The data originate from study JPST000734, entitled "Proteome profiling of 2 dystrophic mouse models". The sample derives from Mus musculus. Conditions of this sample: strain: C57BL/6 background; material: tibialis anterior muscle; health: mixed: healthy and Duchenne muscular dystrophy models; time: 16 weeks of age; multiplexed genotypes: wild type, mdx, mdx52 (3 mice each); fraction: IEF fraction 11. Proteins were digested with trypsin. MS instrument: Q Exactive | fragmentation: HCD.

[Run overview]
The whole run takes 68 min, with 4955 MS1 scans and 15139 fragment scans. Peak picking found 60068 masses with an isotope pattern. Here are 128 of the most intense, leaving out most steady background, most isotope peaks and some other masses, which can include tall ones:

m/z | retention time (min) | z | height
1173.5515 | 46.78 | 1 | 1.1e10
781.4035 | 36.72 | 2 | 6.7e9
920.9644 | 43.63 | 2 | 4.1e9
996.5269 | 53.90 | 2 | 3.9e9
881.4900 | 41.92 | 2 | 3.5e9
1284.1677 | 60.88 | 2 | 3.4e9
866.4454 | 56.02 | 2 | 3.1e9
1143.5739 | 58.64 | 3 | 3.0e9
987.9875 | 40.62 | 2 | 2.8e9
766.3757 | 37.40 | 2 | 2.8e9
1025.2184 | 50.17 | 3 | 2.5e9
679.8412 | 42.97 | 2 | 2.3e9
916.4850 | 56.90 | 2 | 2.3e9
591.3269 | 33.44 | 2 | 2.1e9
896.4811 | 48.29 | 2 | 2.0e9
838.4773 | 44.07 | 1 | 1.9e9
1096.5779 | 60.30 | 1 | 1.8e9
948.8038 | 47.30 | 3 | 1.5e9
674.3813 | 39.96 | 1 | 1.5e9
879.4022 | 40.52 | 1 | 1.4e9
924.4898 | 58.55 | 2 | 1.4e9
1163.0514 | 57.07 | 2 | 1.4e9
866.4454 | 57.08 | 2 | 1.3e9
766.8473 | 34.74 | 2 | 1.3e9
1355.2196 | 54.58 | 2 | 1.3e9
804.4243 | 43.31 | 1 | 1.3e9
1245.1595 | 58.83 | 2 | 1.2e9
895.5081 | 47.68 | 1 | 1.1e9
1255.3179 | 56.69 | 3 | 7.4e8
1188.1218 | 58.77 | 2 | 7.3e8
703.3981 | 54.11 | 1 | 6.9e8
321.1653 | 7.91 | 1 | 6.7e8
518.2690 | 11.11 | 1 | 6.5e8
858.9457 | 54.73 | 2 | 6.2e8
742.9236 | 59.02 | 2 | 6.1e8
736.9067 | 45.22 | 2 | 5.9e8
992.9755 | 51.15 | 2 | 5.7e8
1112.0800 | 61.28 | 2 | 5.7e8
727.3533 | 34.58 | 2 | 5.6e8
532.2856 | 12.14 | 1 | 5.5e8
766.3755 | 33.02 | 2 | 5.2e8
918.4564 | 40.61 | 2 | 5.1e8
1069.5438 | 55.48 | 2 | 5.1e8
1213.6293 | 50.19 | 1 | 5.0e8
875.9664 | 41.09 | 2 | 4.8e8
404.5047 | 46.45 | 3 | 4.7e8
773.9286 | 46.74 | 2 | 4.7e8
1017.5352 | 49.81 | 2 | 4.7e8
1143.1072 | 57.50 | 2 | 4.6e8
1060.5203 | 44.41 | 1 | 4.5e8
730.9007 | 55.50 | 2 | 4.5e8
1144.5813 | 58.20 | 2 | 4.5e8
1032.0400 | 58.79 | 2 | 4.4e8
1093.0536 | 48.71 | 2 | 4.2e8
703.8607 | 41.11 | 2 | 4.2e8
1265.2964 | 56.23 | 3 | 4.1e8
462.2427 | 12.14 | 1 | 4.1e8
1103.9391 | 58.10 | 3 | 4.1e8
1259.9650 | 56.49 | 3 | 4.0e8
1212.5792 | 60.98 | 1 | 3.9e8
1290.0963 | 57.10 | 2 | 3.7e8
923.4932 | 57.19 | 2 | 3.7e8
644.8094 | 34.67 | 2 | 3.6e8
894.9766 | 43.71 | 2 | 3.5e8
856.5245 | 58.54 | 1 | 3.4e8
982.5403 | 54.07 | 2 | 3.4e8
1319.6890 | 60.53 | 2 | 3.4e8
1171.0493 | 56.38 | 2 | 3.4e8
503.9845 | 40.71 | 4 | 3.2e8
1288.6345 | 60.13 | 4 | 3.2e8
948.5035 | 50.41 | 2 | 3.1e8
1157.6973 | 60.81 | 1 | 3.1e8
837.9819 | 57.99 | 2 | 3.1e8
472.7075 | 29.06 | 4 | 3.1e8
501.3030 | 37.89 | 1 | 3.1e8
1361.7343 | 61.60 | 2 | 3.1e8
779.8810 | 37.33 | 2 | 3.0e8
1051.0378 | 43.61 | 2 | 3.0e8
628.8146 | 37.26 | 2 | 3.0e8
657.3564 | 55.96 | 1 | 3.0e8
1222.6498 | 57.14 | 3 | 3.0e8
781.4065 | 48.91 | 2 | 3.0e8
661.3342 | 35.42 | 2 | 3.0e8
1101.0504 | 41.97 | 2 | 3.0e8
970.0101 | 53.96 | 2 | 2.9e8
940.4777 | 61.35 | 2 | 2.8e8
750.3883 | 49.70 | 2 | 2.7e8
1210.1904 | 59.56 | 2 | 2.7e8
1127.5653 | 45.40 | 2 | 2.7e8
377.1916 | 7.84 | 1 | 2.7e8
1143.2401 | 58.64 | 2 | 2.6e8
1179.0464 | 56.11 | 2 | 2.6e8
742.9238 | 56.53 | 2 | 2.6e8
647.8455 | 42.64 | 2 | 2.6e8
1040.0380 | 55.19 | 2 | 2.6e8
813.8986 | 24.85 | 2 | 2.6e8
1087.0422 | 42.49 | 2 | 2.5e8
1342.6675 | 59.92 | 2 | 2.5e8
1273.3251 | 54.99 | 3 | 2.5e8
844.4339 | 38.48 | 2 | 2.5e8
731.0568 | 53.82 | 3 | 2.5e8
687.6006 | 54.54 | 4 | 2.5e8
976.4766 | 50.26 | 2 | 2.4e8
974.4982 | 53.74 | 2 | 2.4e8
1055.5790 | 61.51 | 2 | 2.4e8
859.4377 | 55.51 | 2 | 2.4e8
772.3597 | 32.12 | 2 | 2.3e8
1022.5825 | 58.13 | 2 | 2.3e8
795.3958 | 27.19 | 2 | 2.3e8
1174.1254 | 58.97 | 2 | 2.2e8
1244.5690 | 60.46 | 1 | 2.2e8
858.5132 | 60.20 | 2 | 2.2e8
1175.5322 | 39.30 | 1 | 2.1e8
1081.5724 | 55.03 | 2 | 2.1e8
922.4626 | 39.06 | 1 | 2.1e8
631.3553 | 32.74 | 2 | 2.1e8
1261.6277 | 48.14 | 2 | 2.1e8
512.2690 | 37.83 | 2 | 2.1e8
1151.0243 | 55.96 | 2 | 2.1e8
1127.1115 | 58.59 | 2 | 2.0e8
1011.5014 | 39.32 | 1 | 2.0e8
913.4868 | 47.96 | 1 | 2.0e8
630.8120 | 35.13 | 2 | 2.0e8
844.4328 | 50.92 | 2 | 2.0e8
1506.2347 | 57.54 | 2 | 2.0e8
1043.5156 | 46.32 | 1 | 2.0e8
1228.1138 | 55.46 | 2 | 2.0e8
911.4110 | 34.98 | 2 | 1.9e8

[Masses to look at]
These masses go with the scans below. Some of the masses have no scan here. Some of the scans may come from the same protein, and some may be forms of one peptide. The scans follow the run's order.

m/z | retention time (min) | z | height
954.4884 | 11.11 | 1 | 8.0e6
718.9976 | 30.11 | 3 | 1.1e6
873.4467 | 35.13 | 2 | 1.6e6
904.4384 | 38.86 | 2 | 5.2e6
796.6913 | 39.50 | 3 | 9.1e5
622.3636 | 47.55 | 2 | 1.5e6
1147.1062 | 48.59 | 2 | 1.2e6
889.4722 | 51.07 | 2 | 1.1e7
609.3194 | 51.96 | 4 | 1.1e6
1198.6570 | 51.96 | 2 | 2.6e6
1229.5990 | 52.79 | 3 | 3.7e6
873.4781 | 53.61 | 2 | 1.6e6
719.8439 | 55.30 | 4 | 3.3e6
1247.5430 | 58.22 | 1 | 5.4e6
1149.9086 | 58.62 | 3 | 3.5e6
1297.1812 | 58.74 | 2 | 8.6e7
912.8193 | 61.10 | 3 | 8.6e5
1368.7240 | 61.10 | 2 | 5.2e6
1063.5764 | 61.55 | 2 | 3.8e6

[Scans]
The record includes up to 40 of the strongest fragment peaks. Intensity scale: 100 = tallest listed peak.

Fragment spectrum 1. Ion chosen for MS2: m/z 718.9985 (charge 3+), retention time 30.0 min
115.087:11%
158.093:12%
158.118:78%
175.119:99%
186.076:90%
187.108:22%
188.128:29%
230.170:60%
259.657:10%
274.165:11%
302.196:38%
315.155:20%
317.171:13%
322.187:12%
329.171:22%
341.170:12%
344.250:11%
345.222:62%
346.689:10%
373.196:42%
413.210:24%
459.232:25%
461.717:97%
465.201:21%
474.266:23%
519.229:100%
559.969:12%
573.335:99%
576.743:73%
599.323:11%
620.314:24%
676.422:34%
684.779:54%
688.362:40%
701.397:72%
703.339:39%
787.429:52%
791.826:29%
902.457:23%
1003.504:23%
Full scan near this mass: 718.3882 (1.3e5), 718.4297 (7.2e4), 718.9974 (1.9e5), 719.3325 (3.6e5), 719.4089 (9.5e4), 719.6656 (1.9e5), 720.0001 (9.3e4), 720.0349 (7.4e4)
Peptide matches:
1. (tmt)-RC(cam)SSSDDDTDVDVEGLR [99%]
Assignments: 175.119 is y1; 345.222 is y3; 474.266 is y4; 573.335 is y5; 688.362 is y6; 787.429 is y7; 902.457 is y8; 1003.504 is y9; 317.171 is b3^2; 461.717 is b6^2; 519.229 is b7^2; 576.743 is b8^2; 684.779 is b10^2; 791.826 is b12^2; 158.093 is y1-NH3; 703.339 is b4-NH3; 230.170 is intact tag

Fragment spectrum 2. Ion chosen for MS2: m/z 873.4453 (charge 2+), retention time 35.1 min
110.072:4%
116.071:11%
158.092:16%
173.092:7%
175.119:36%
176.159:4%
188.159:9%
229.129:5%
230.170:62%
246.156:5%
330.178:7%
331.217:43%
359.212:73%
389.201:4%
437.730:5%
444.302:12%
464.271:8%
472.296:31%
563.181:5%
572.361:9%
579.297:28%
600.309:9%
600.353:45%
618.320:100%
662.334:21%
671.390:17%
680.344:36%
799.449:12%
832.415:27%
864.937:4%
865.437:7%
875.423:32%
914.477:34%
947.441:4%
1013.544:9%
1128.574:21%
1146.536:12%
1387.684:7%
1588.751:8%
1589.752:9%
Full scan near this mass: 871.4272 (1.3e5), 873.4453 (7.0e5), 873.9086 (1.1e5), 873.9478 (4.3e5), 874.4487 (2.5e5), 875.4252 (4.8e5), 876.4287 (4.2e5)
Peptide matches:
1. (tmt)-ELQAQDVDE(me)GATAR [85%]
Assignments: 175.119 is y1; 246.156 is y2; 618.320 is y6; 832.415 is y8; 947.441 is y9; 1146.536 is y11; 1387.684 is y13; 359.212 is b1; 472.296 is b2; 600.353 is b3; 671.390 is b4; 799.449 is b5; 914.477 is b6; 1013.544 is b7; 1128.574 is b8; 158.092 is y1-NH3; 229.129 is y2-NH3; 330.178 is y3-NH3; 600.309 is y6-H2O; 331.217 is a1; 444.302 is a2; 572.361 is a3; 864.937 is parent-NH3^2; 173.092 is internal-AT; 230.170 is intact tag; 865.437 is parent-NH3^2 13C

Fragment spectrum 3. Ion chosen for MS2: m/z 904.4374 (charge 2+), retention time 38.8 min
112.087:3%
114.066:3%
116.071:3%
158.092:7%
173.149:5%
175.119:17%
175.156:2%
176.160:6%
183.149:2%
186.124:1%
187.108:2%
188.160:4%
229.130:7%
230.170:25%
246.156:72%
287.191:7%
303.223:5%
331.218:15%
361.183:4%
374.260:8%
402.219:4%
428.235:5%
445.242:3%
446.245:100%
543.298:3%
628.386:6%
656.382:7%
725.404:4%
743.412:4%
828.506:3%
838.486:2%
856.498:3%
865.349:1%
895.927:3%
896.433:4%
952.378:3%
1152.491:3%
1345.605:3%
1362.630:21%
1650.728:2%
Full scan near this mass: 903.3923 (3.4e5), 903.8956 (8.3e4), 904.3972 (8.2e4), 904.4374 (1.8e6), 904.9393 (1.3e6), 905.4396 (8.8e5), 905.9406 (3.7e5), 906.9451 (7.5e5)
Peptide matches:
1. (tmt)-TDPISLSNC(cam)TEDAR [99%]
Assignments: 175.119 is y1; 246.156 is y2; 361.183 is y3; 865.349 is y7; 952.378 is y8; 1152.491 is y10; 1362.630 is y12; 331.218 is b1; 446.245 is b2; 543.298 is b3; 656.382 is b4; 743.412 is b5; 856.498 is b6; 158.092 is y1-NH3; 229.130 is y2-NH3; 1345.605 is y12-NH3; 428.235 is b2-H2O; 725.404 is b5-H2O; 838.486 is b6-H2O; 303.223 is a1; 628.386 is a4; 828.506 is a6; 895.927 is parent-NH3^2; 112.087 is imm. R-NH3; 230.170 is intact tag; 896.433 is parent-NH3^2 13C

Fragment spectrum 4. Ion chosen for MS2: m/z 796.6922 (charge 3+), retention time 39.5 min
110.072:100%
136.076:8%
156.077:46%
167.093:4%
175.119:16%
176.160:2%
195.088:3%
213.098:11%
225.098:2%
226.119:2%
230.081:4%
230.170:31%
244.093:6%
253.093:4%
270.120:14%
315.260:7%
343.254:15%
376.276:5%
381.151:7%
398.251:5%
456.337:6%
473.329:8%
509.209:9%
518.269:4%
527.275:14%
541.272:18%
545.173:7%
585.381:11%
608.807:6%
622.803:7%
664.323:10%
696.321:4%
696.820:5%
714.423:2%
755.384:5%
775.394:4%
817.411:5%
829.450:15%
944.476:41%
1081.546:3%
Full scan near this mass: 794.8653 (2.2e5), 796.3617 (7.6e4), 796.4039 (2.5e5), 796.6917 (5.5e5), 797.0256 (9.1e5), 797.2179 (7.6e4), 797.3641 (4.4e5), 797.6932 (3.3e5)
Peptide matches:
1. (tmt)-LLEEDDHYM(ox)INEDQQGGH [99%]
Assignments: 156.077 is y1; 213.098 is y2; 270.120 is y3; 343.254 is b1; 456.337 is b2; 585.381 is b3; 714.423 is b4; 829.450 is b5; 944.476 is b6; 1081.546 is b7; 541.272 is b7^2; 622.803 is b8^2; 696.321 is b9^2; 195.088 is y2-H2O; 381.151 is y4-NH3; 509.209 is y5-NH3; 315.260 is a1; 225.098 is internal-DH-CO; 244.093 is internal-NE; 253.093 is internal-DH; 110.072 is imm. H; 136.076 is imm. Y; 230.170 is intact tag; 696.820 is b9^2 13C

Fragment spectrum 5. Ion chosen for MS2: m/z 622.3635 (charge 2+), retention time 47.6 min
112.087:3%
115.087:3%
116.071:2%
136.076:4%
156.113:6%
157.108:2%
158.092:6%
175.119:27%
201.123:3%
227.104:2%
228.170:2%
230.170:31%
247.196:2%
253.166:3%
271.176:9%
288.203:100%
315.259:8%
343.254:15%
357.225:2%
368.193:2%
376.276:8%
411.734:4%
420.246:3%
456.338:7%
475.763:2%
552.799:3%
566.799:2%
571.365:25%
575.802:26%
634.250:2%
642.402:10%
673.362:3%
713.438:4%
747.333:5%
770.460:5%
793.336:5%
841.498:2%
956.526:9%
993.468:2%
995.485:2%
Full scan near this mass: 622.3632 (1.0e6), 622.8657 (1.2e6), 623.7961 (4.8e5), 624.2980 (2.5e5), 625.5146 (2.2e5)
Peptide matches:
1. (tmt)-LLDAAGAN(deam)LR [99%]
Assignments: 175.119 is y1; 288.203 is y2; 673.362 is y7; 343.254 is b1; 456.338 is b2; 571.365 is b3; 642.402 is b4; 713.438 is b5; 770.460 is b6; 841.498 is b7; 956.526 is b8; 157.108 is y1-H2O; 158.092 is y1-NH3; 271.176 is y2-NH3; 315.259 is a1; 112.087 is imm. R-NH3; 230.170 is intact tag

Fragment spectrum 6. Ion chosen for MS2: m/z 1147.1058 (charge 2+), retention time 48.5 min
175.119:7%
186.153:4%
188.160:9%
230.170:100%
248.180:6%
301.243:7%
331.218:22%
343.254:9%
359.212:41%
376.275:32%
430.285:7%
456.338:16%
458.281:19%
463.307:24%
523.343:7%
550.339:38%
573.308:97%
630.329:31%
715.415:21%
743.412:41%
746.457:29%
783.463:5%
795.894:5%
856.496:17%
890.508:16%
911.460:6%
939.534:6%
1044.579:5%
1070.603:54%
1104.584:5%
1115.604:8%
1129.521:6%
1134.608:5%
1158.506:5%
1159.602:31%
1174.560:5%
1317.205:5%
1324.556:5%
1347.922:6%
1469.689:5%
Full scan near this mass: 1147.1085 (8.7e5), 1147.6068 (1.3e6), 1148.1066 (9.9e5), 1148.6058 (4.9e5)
Peptide matches:
1. (tmt)-EVDGLLTSDPM(ox)GSPVSSK(tmt) [99%]
Assignments: 376.275 is y1; 463.307 is y2; 550.339 is y3; 746.457 is y5; 890.508 is y7; 1134.608 is y9; 359.212 is b1; 458.281 is b2; 573.308 is b3; 630.329 is b4; 743.412 is b5; 856.496 is b6; 1044.579 is b8; 1159.602 is b9; 1070.603 is y9-CH4SO; 939.534 is b7-H2O; 331.218 is a1; 430.285 is a2; 715.415 is a5; 230.170 is intact tag

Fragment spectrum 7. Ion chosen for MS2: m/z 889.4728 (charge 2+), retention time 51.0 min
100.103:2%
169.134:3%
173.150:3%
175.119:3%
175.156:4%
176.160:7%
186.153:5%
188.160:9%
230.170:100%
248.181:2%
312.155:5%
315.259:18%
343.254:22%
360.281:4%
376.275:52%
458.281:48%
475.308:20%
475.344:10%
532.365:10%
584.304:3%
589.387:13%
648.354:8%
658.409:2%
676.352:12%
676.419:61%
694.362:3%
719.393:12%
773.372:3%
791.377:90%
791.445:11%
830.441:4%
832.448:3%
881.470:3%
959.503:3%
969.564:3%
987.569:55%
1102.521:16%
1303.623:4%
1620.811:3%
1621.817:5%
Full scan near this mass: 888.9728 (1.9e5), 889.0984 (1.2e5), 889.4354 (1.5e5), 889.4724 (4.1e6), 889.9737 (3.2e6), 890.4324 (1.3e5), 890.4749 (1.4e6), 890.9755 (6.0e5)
Peptide matches:
1. (tmt)-LDW(diox)DPVDSGGVK(tmt) [90%]
Assignments: 376.275 is y1; 475.344 is y2; 532.365 is y3; 589.387 is y4; 676.419 is y5; 791.445 is y6; 987.569 is y8; 343.254 is b1; 458.281 is b2; 676.352 is b3; 791.377 is b4; 1102.521 is b7; 658.409 is y5-H2O; 969.564 is y8-H2O; 773.372 is b4-H2O; 315.259 is a1; 648.354 is a3; 312.155 is internal-DPV; 230.170 is intact tag

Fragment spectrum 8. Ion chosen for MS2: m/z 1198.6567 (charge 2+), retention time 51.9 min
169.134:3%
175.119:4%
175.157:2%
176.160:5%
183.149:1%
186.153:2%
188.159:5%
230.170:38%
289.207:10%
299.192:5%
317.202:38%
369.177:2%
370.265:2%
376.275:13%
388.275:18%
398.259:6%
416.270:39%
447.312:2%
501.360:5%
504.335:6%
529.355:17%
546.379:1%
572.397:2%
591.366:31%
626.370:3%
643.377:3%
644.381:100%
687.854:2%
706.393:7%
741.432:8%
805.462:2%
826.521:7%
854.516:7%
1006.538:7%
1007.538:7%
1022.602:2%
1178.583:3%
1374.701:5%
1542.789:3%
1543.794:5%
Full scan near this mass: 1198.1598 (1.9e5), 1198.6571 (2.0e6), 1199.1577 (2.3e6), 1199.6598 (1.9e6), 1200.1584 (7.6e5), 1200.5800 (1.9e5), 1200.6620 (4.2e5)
Peptide matches:
1. (tmt)-SVIDPIPAPVGDSNVDSGAK(tmt) [99%]
Assignments: 376.275 is y1; 447.312 is y2; 504.335 is y3; 591.366 is y4; 706.393 is y5; 805.462 is y6; 1006.538 is y8; 1178.583 is y10; 1374.701 is y12; 687.854 is y12^2; 1542.789 is y14; 317.202 is b1; 416.270 is b2; 529.355 is b3; 644.381 is b4; 741.432 is b5; 854.516 is b6; 1022.602 is b8; 398.259 is b2-H2O; 626.370 is b4-H2O; 289.207 is a1; 388.275 is a2; 501.360 is a3; 826.521 is a6; 369.177 is internal-PVGD; 230.170 is intact tag; 1007.538 is y8 13C; 1543.794 is y14 13C

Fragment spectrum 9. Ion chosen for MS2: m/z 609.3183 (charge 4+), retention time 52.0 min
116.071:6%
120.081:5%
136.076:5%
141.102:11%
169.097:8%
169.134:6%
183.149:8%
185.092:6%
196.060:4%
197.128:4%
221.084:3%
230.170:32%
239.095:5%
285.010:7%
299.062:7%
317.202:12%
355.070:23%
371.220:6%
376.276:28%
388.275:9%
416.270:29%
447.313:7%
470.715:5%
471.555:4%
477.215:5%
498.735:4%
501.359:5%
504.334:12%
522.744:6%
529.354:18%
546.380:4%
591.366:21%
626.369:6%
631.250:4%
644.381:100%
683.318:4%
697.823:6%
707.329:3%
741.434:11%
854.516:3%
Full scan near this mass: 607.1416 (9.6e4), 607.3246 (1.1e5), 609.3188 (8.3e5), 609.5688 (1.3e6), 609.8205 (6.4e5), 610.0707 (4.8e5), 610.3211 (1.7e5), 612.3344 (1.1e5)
Relative to scan 8, the neutral mass is about 37.95 Da heavier. Shared peaks include scan 8's b3, b4, b5, b6, y1, y2, y3 and y4.
Peptide matches:
1. (tmt)-SVIDPIPAPVGDSNVDSGAK(tmt) plus a calcium ion in place of two protons (+37.947 Da), site not determined [90%]
Assignments: 376.276 is y1; 447.313 is y2; 504.334 is y3; 591.366 is y4; 522.744 is y8^2; 317.202 is b1; 416.270 is b2; 529.354 is b3; 644.381 is b4; 741.434 is b5; 854.516 is b6; 470.715 is y7-NH3^2; 697.823 is y12-H2O^2; 626.369 is b4-H2O; 388.275 is a2; 501.359 is a3; 141.102 is internal-PA-CO; 169.097 is internal-PA; 169.134 is internal-PV-CO; 197.128 is internal-PV; 230.170 is intact tag

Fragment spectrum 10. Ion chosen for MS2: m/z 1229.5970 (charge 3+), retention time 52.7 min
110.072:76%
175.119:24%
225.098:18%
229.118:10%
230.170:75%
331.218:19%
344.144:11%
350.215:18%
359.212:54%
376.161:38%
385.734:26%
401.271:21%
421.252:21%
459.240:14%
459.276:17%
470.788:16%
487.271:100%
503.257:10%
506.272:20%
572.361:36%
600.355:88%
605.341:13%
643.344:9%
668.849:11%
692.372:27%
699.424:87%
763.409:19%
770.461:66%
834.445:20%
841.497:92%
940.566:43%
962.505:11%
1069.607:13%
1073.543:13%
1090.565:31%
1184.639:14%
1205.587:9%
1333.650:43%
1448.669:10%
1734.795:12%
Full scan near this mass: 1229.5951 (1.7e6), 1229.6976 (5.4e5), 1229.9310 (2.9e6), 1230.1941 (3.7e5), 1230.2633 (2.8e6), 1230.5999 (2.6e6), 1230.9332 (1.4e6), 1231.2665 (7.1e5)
Peptide matches:
1. (tmt)-EQIVAAVEDTSVEGSAHSAQDGADQQAASVLW(diox)R [90%]
Assignments: 175.119 is y1; 506.272 is y3; 605.341 is y4; 692.372 is y5; 763.409 is y6; 834.445 is y7; 962.505 is y8; 1090.565 is y9; 1205.587 is y10; 1333.650 is y12; 1448.669 is y13; 1734.795 is y16; 359.212 is b1; 487.271 is b2; 600.355 is b3; 699.424 is b4; 770.461 is b5; 841.497 is b6; 940.566 is b7; 1069.607 is b8; 1184.639 is b9; 376.161 is y2-NH3; 1073.543 is y9-NH3; 331.218 is a1; 459.276 is a2; 572.361 is a3; 225.098 is internal-HS; 229.118 is internal-VE; 344.144 is internal-VED; 110.072 is imm. H; 230.170 is intact tag

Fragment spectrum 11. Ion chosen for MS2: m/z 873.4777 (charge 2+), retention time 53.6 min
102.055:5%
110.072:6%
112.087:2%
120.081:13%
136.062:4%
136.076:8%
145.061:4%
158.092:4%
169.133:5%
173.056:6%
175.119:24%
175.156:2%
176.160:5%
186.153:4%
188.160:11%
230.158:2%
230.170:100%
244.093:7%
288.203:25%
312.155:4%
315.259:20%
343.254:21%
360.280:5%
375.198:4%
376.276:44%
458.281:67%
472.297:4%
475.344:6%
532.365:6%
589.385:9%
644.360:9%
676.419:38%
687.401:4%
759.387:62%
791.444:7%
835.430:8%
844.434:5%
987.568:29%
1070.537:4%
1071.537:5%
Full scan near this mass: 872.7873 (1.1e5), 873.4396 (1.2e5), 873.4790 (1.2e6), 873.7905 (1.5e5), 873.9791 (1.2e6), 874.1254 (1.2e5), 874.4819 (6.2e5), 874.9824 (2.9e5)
Against scan 7, the neutral mass is about 31.99 Da lighter. Shared peaks include that scan's b2, y1, y2, y3, y4, y5, y6 and y8. Shifted by that mass: scan 7's b3 to 644.360, b4 to 759.387, b7 to 1070.537.
Peptide matches:
1. (tmt)-LDWDPVDSGGVK(tmt) [99%]
Assignments: 376.276 is y1; 475.344 is y2; 532.365 is y3; 589.385 is y4; 676.419 is y5; 791.444 is y6; 987.568 is y8; 343.254 is b1; 458.281 is b2; 644.360 is b3; 759.387 is b4; 1070.537 is b7; 315.259 is a1; 145.061 is internal-SG; 312.155 is internal-DPV; 230.170 is intact tag

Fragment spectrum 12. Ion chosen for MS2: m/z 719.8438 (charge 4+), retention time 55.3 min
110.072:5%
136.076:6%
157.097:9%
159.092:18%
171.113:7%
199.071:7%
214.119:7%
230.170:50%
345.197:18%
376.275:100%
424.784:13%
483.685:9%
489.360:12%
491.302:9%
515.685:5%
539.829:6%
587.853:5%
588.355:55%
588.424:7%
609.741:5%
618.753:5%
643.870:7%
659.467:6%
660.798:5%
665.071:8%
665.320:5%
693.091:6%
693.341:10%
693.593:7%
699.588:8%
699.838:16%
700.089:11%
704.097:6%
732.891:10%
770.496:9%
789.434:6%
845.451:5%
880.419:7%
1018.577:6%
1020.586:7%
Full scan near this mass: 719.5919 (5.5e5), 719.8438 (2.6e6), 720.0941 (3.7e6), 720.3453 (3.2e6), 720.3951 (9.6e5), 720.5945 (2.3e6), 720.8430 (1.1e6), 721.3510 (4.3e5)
Peptide matches: unidentified

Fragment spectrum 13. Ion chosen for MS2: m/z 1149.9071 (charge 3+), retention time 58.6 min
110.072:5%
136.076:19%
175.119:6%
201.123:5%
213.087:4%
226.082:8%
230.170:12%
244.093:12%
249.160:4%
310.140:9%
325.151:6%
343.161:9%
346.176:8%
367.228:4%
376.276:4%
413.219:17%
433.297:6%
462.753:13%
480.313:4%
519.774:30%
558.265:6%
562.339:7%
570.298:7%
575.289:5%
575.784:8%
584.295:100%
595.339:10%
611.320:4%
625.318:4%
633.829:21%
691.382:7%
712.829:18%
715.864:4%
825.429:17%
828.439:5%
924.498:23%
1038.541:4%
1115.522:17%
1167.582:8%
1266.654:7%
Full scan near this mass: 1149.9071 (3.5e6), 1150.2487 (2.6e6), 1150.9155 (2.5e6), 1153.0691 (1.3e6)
Peptide matches:
1. (tmt)-HLDTEVNEVYISLLPAPPDPEEEEE(me)IAR [10%]
2. (tmt)-HLDTEVNEVYISLLPAPPDPEEEE(me)EIAR [10%]
3. (tmt)-HLDTEVNEVYISLLPAPPDPEEE(me)EEIAR [5%]
4. (tmt)-HLDTEVNEVYISLLPAPPDPE(me)EEEEIAR [5%]
The fragments leave the site open.
Assignments (top candidate): 175.119 is y1; 1115.522 is y9; 558.265 is y9^2; 712.829 is y12^2; 367.228 is b1; 480.313 is b2; 595.339 is b3; 825.429 is b5; 413.219 is b5^2; 924.498 is b6; 462.753 is b6^2; 1038.541 is b7; 519.774 is b7^2; 1167.582 is b8; 584.295 is b8^2; 1266.654 is b9; 633.829 is b9^2; 575.289 is b8-H2O^2; 575.784 is b8-NH3^2; 625.318 is b9-NH3^2; 201.123 is internal-IS; 213.087 is internal-PD; 226.082 is internal-NE-H2O; 244.093 is internal-NE; 310.140 is internal-PPD; 325.151 is internal-EVN-H2O; 343.161 is internal-EVN; 110.072 is imm. H; 136.076 is imm. Y; 230.170 is intact tag

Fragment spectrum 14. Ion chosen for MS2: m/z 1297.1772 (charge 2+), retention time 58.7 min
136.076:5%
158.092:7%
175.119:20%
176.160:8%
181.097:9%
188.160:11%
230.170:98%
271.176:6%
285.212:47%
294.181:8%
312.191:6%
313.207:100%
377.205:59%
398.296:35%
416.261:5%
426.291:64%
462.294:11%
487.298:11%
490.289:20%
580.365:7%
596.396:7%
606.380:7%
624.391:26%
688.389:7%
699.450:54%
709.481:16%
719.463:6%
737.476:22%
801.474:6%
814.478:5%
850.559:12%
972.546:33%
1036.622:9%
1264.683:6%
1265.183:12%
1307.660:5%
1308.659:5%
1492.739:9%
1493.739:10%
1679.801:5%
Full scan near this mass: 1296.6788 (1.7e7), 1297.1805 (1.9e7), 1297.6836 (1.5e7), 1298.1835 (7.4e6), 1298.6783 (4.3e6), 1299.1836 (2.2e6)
Peptide matches:
1. (tmt)-M(ox)LPTIIADNAGYDSADLVAQLR with an M+1 precursor [70%]
2. (tmt)-M(ox)LPTIIADN(deam)AGYDSADLVAQLR [10%]
A deamidated peptide is hard to tell from a heavier isotope of the unmodified one.
Assignments (top candidate): 175.119 is y1; 416.261 is y3; 487.298 is y4; 699.450 is y6; 814.478 is y7; 972.546 is y9; 1307.660 is y12; 1492.739 is y14; 377.205 is b1; 490.289 is b2; 688.389 is b4; 801.474 is b5; 158.092 is y1-NH3; 271.176 is y2-NH3; 426.291 is b2-CH4SO; 624.391 is b4-CH4SO; 737.476 is b5-CH4SO; 850.559 is b6-CH4SO; 1036.622 is b8-CH4SO; 462.294 is a2; 1264.683 is parent-CH4SO^2; 294.181 is internal-LPT-H2O; 312.191 is internal-LPT; 136.076 is imm. Y; 230.170 is intact tag; 1265.183 is parent-CH4SO^2 13C; 1308.659 is y12 13C; 1493.739 is y14 13C

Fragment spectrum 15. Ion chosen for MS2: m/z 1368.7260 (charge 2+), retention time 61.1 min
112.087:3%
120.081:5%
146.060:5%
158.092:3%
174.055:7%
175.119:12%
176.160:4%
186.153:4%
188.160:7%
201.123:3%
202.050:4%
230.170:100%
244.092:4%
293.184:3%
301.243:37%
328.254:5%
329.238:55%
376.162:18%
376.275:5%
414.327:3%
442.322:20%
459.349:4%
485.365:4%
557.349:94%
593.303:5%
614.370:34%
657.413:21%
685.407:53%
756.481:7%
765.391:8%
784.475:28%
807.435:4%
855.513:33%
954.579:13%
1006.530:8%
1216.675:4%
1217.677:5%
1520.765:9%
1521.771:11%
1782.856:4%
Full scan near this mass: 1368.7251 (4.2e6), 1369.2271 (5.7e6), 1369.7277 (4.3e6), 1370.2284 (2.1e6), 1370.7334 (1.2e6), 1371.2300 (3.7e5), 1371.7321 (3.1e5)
Peptide matches:
1. (tmt)-VLDGAVAVFDASAGVEAQTLTVW(diox)R [90%]
Assignments: 175.119 is y1; 593.303 is y4; 807.435 is y6; 1006.530 is y8; 1520.765 is y14; 1782.856 is y16; 329.238 is b1; 442.322 is b2; 557.349 is b3; 614.370 is b4; 685.407 is b5; 784.475 is b6; 855.513 is b7; 954.579 is b8; 1216.675 is b10; 158.092 is y1-NH3; 376.162 is y2-NH3; 301.243 is a1; 414.327 is a2; 657.413 is a5; 756.481 is a6; 201.123 is internal-TV; 244.092 is internal-DGA; 112.087 is imm. R-NH3; 120.081 is imm. F; 230.170 is intact tag; 1217.677 is b10 13C; 1521.771 is y14 13C

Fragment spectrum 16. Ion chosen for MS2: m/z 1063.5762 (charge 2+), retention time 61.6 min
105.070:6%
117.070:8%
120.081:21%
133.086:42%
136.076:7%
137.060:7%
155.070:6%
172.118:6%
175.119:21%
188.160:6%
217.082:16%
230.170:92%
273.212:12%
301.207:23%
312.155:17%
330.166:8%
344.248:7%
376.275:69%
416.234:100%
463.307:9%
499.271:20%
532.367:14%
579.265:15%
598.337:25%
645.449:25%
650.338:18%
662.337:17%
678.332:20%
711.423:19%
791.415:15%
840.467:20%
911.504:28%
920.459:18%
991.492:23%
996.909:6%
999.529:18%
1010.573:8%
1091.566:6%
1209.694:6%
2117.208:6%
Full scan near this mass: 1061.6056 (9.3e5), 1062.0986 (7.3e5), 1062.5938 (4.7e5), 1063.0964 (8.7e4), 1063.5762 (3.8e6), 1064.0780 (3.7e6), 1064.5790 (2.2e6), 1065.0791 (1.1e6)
Peptide matches:
1. (tmt)-ADM(diox)VIEAVFEDLGVK(tmt) [90%]
Assignments: 376.275 is y1; 532.367 is y3; 645.449 is y4; 301.207 is b1; 416.234 is b2; 579.265 is b3; 678.332 is b4; 791.415 is b5; 920.459 is b6; 991.492 is b7; 273.212 is a1; 650.338 is a4; 120.081 is imm. F; 230.170 is intact tag

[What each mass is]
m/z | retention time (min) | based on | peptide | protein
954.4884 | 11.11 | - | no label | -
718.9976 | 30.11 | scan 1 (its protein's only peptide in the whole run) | (tmt)-RC(cam)SSSDDDTDVDVEGLR | Pbxip1 (rests on one peptide)
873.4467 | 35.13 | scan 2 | (tmt)-ELQAQDVDE(me)GATAR | Obscn
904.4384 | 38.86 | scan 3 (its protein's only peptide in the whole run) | (tmt)-TDPISLSNC(cam)TEDAR | Optn (rests on one peptide)
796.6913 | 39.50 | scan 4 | (tmt)-LLEEDDHYM(ox)INEDQQGGH | Obscn
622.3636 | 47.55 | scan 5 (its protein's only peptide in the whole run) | (tmt)-LLDAAGAN(deam)LR | Grhpr (rests on one peptide)
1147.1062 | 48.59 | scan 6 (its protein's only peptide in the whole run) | (tmt)-EVDGLLTSDPM(ox)GSPVSSK(tmt) | Atxn2l (rests on one peptide)
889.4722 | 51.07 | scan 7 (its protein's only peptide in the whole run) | (tmt)-LDW(diox)DPVDSGGVK(tmt) | D17h6s53e (rests on one peptide)
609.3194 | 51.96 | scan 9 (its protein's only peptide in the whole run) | (tmt)-SVIDPIPAPVGDSNVDSGAK(tmt) + a calcium ion in place of two protons (+37.947 Da) (site open) | Pak2 (rests on one peptide)
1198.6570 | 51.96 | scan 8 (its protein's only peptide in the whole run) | (tmt)-SVIDPIPAPVGDSNVDSGAK(tmt) | Pak2 (rests on one peptide)
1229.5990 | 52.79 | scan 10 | (tmt)-EQIVAAVEDTSVEGSAHSAQDGADQQAASVLW(diox)R | Obscn
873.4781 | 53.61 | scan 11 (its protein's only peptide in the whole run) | (tmt)-LDWDPVDSGGVK(tmt) | D17h6s53e (rests on one peptide)
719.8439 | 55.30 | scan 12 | no label | -
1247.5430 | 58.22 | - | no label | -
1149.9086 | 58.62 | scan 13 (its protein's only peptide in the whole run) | (tmt)-HLDTEVNEVYISLLPAPPDPEEEEE(me)IAR (only a guess) | Hspb2, if the peptide is right (rests on one peptide)
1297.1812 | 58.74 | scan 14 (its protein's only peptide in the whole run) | (tmt)-M(ox)LPTIIADNAGYDSADLVAQLR with an M+1 precursor (uncertain) | Cct2 (rests on one peptide)
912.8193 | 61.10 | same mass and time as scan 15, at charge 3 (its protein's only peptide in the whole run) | (tmt)-VLDGAVAVFDASAGVEAQTLTVW(diox)R | Gfm2 (rests on one peptide)
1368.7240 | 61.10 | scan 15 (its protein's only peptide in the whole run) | (tmt)-VLDGAVAVFDASAGVEAQTLTVW(diox)R | Gfm2 (rests on one peptide)
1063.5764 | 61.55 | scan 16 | (tmt)-ADM(diox)VIEAVFEDLGVK(tmt) | Hadha

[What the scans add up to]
- Scans 2, 4 and 10: 3 peptides of Obscurin (Obscn, A2AAJ9). These scans cover residues 4929-4942, 6116-6133 and 7162-7194 of its 8886 residues.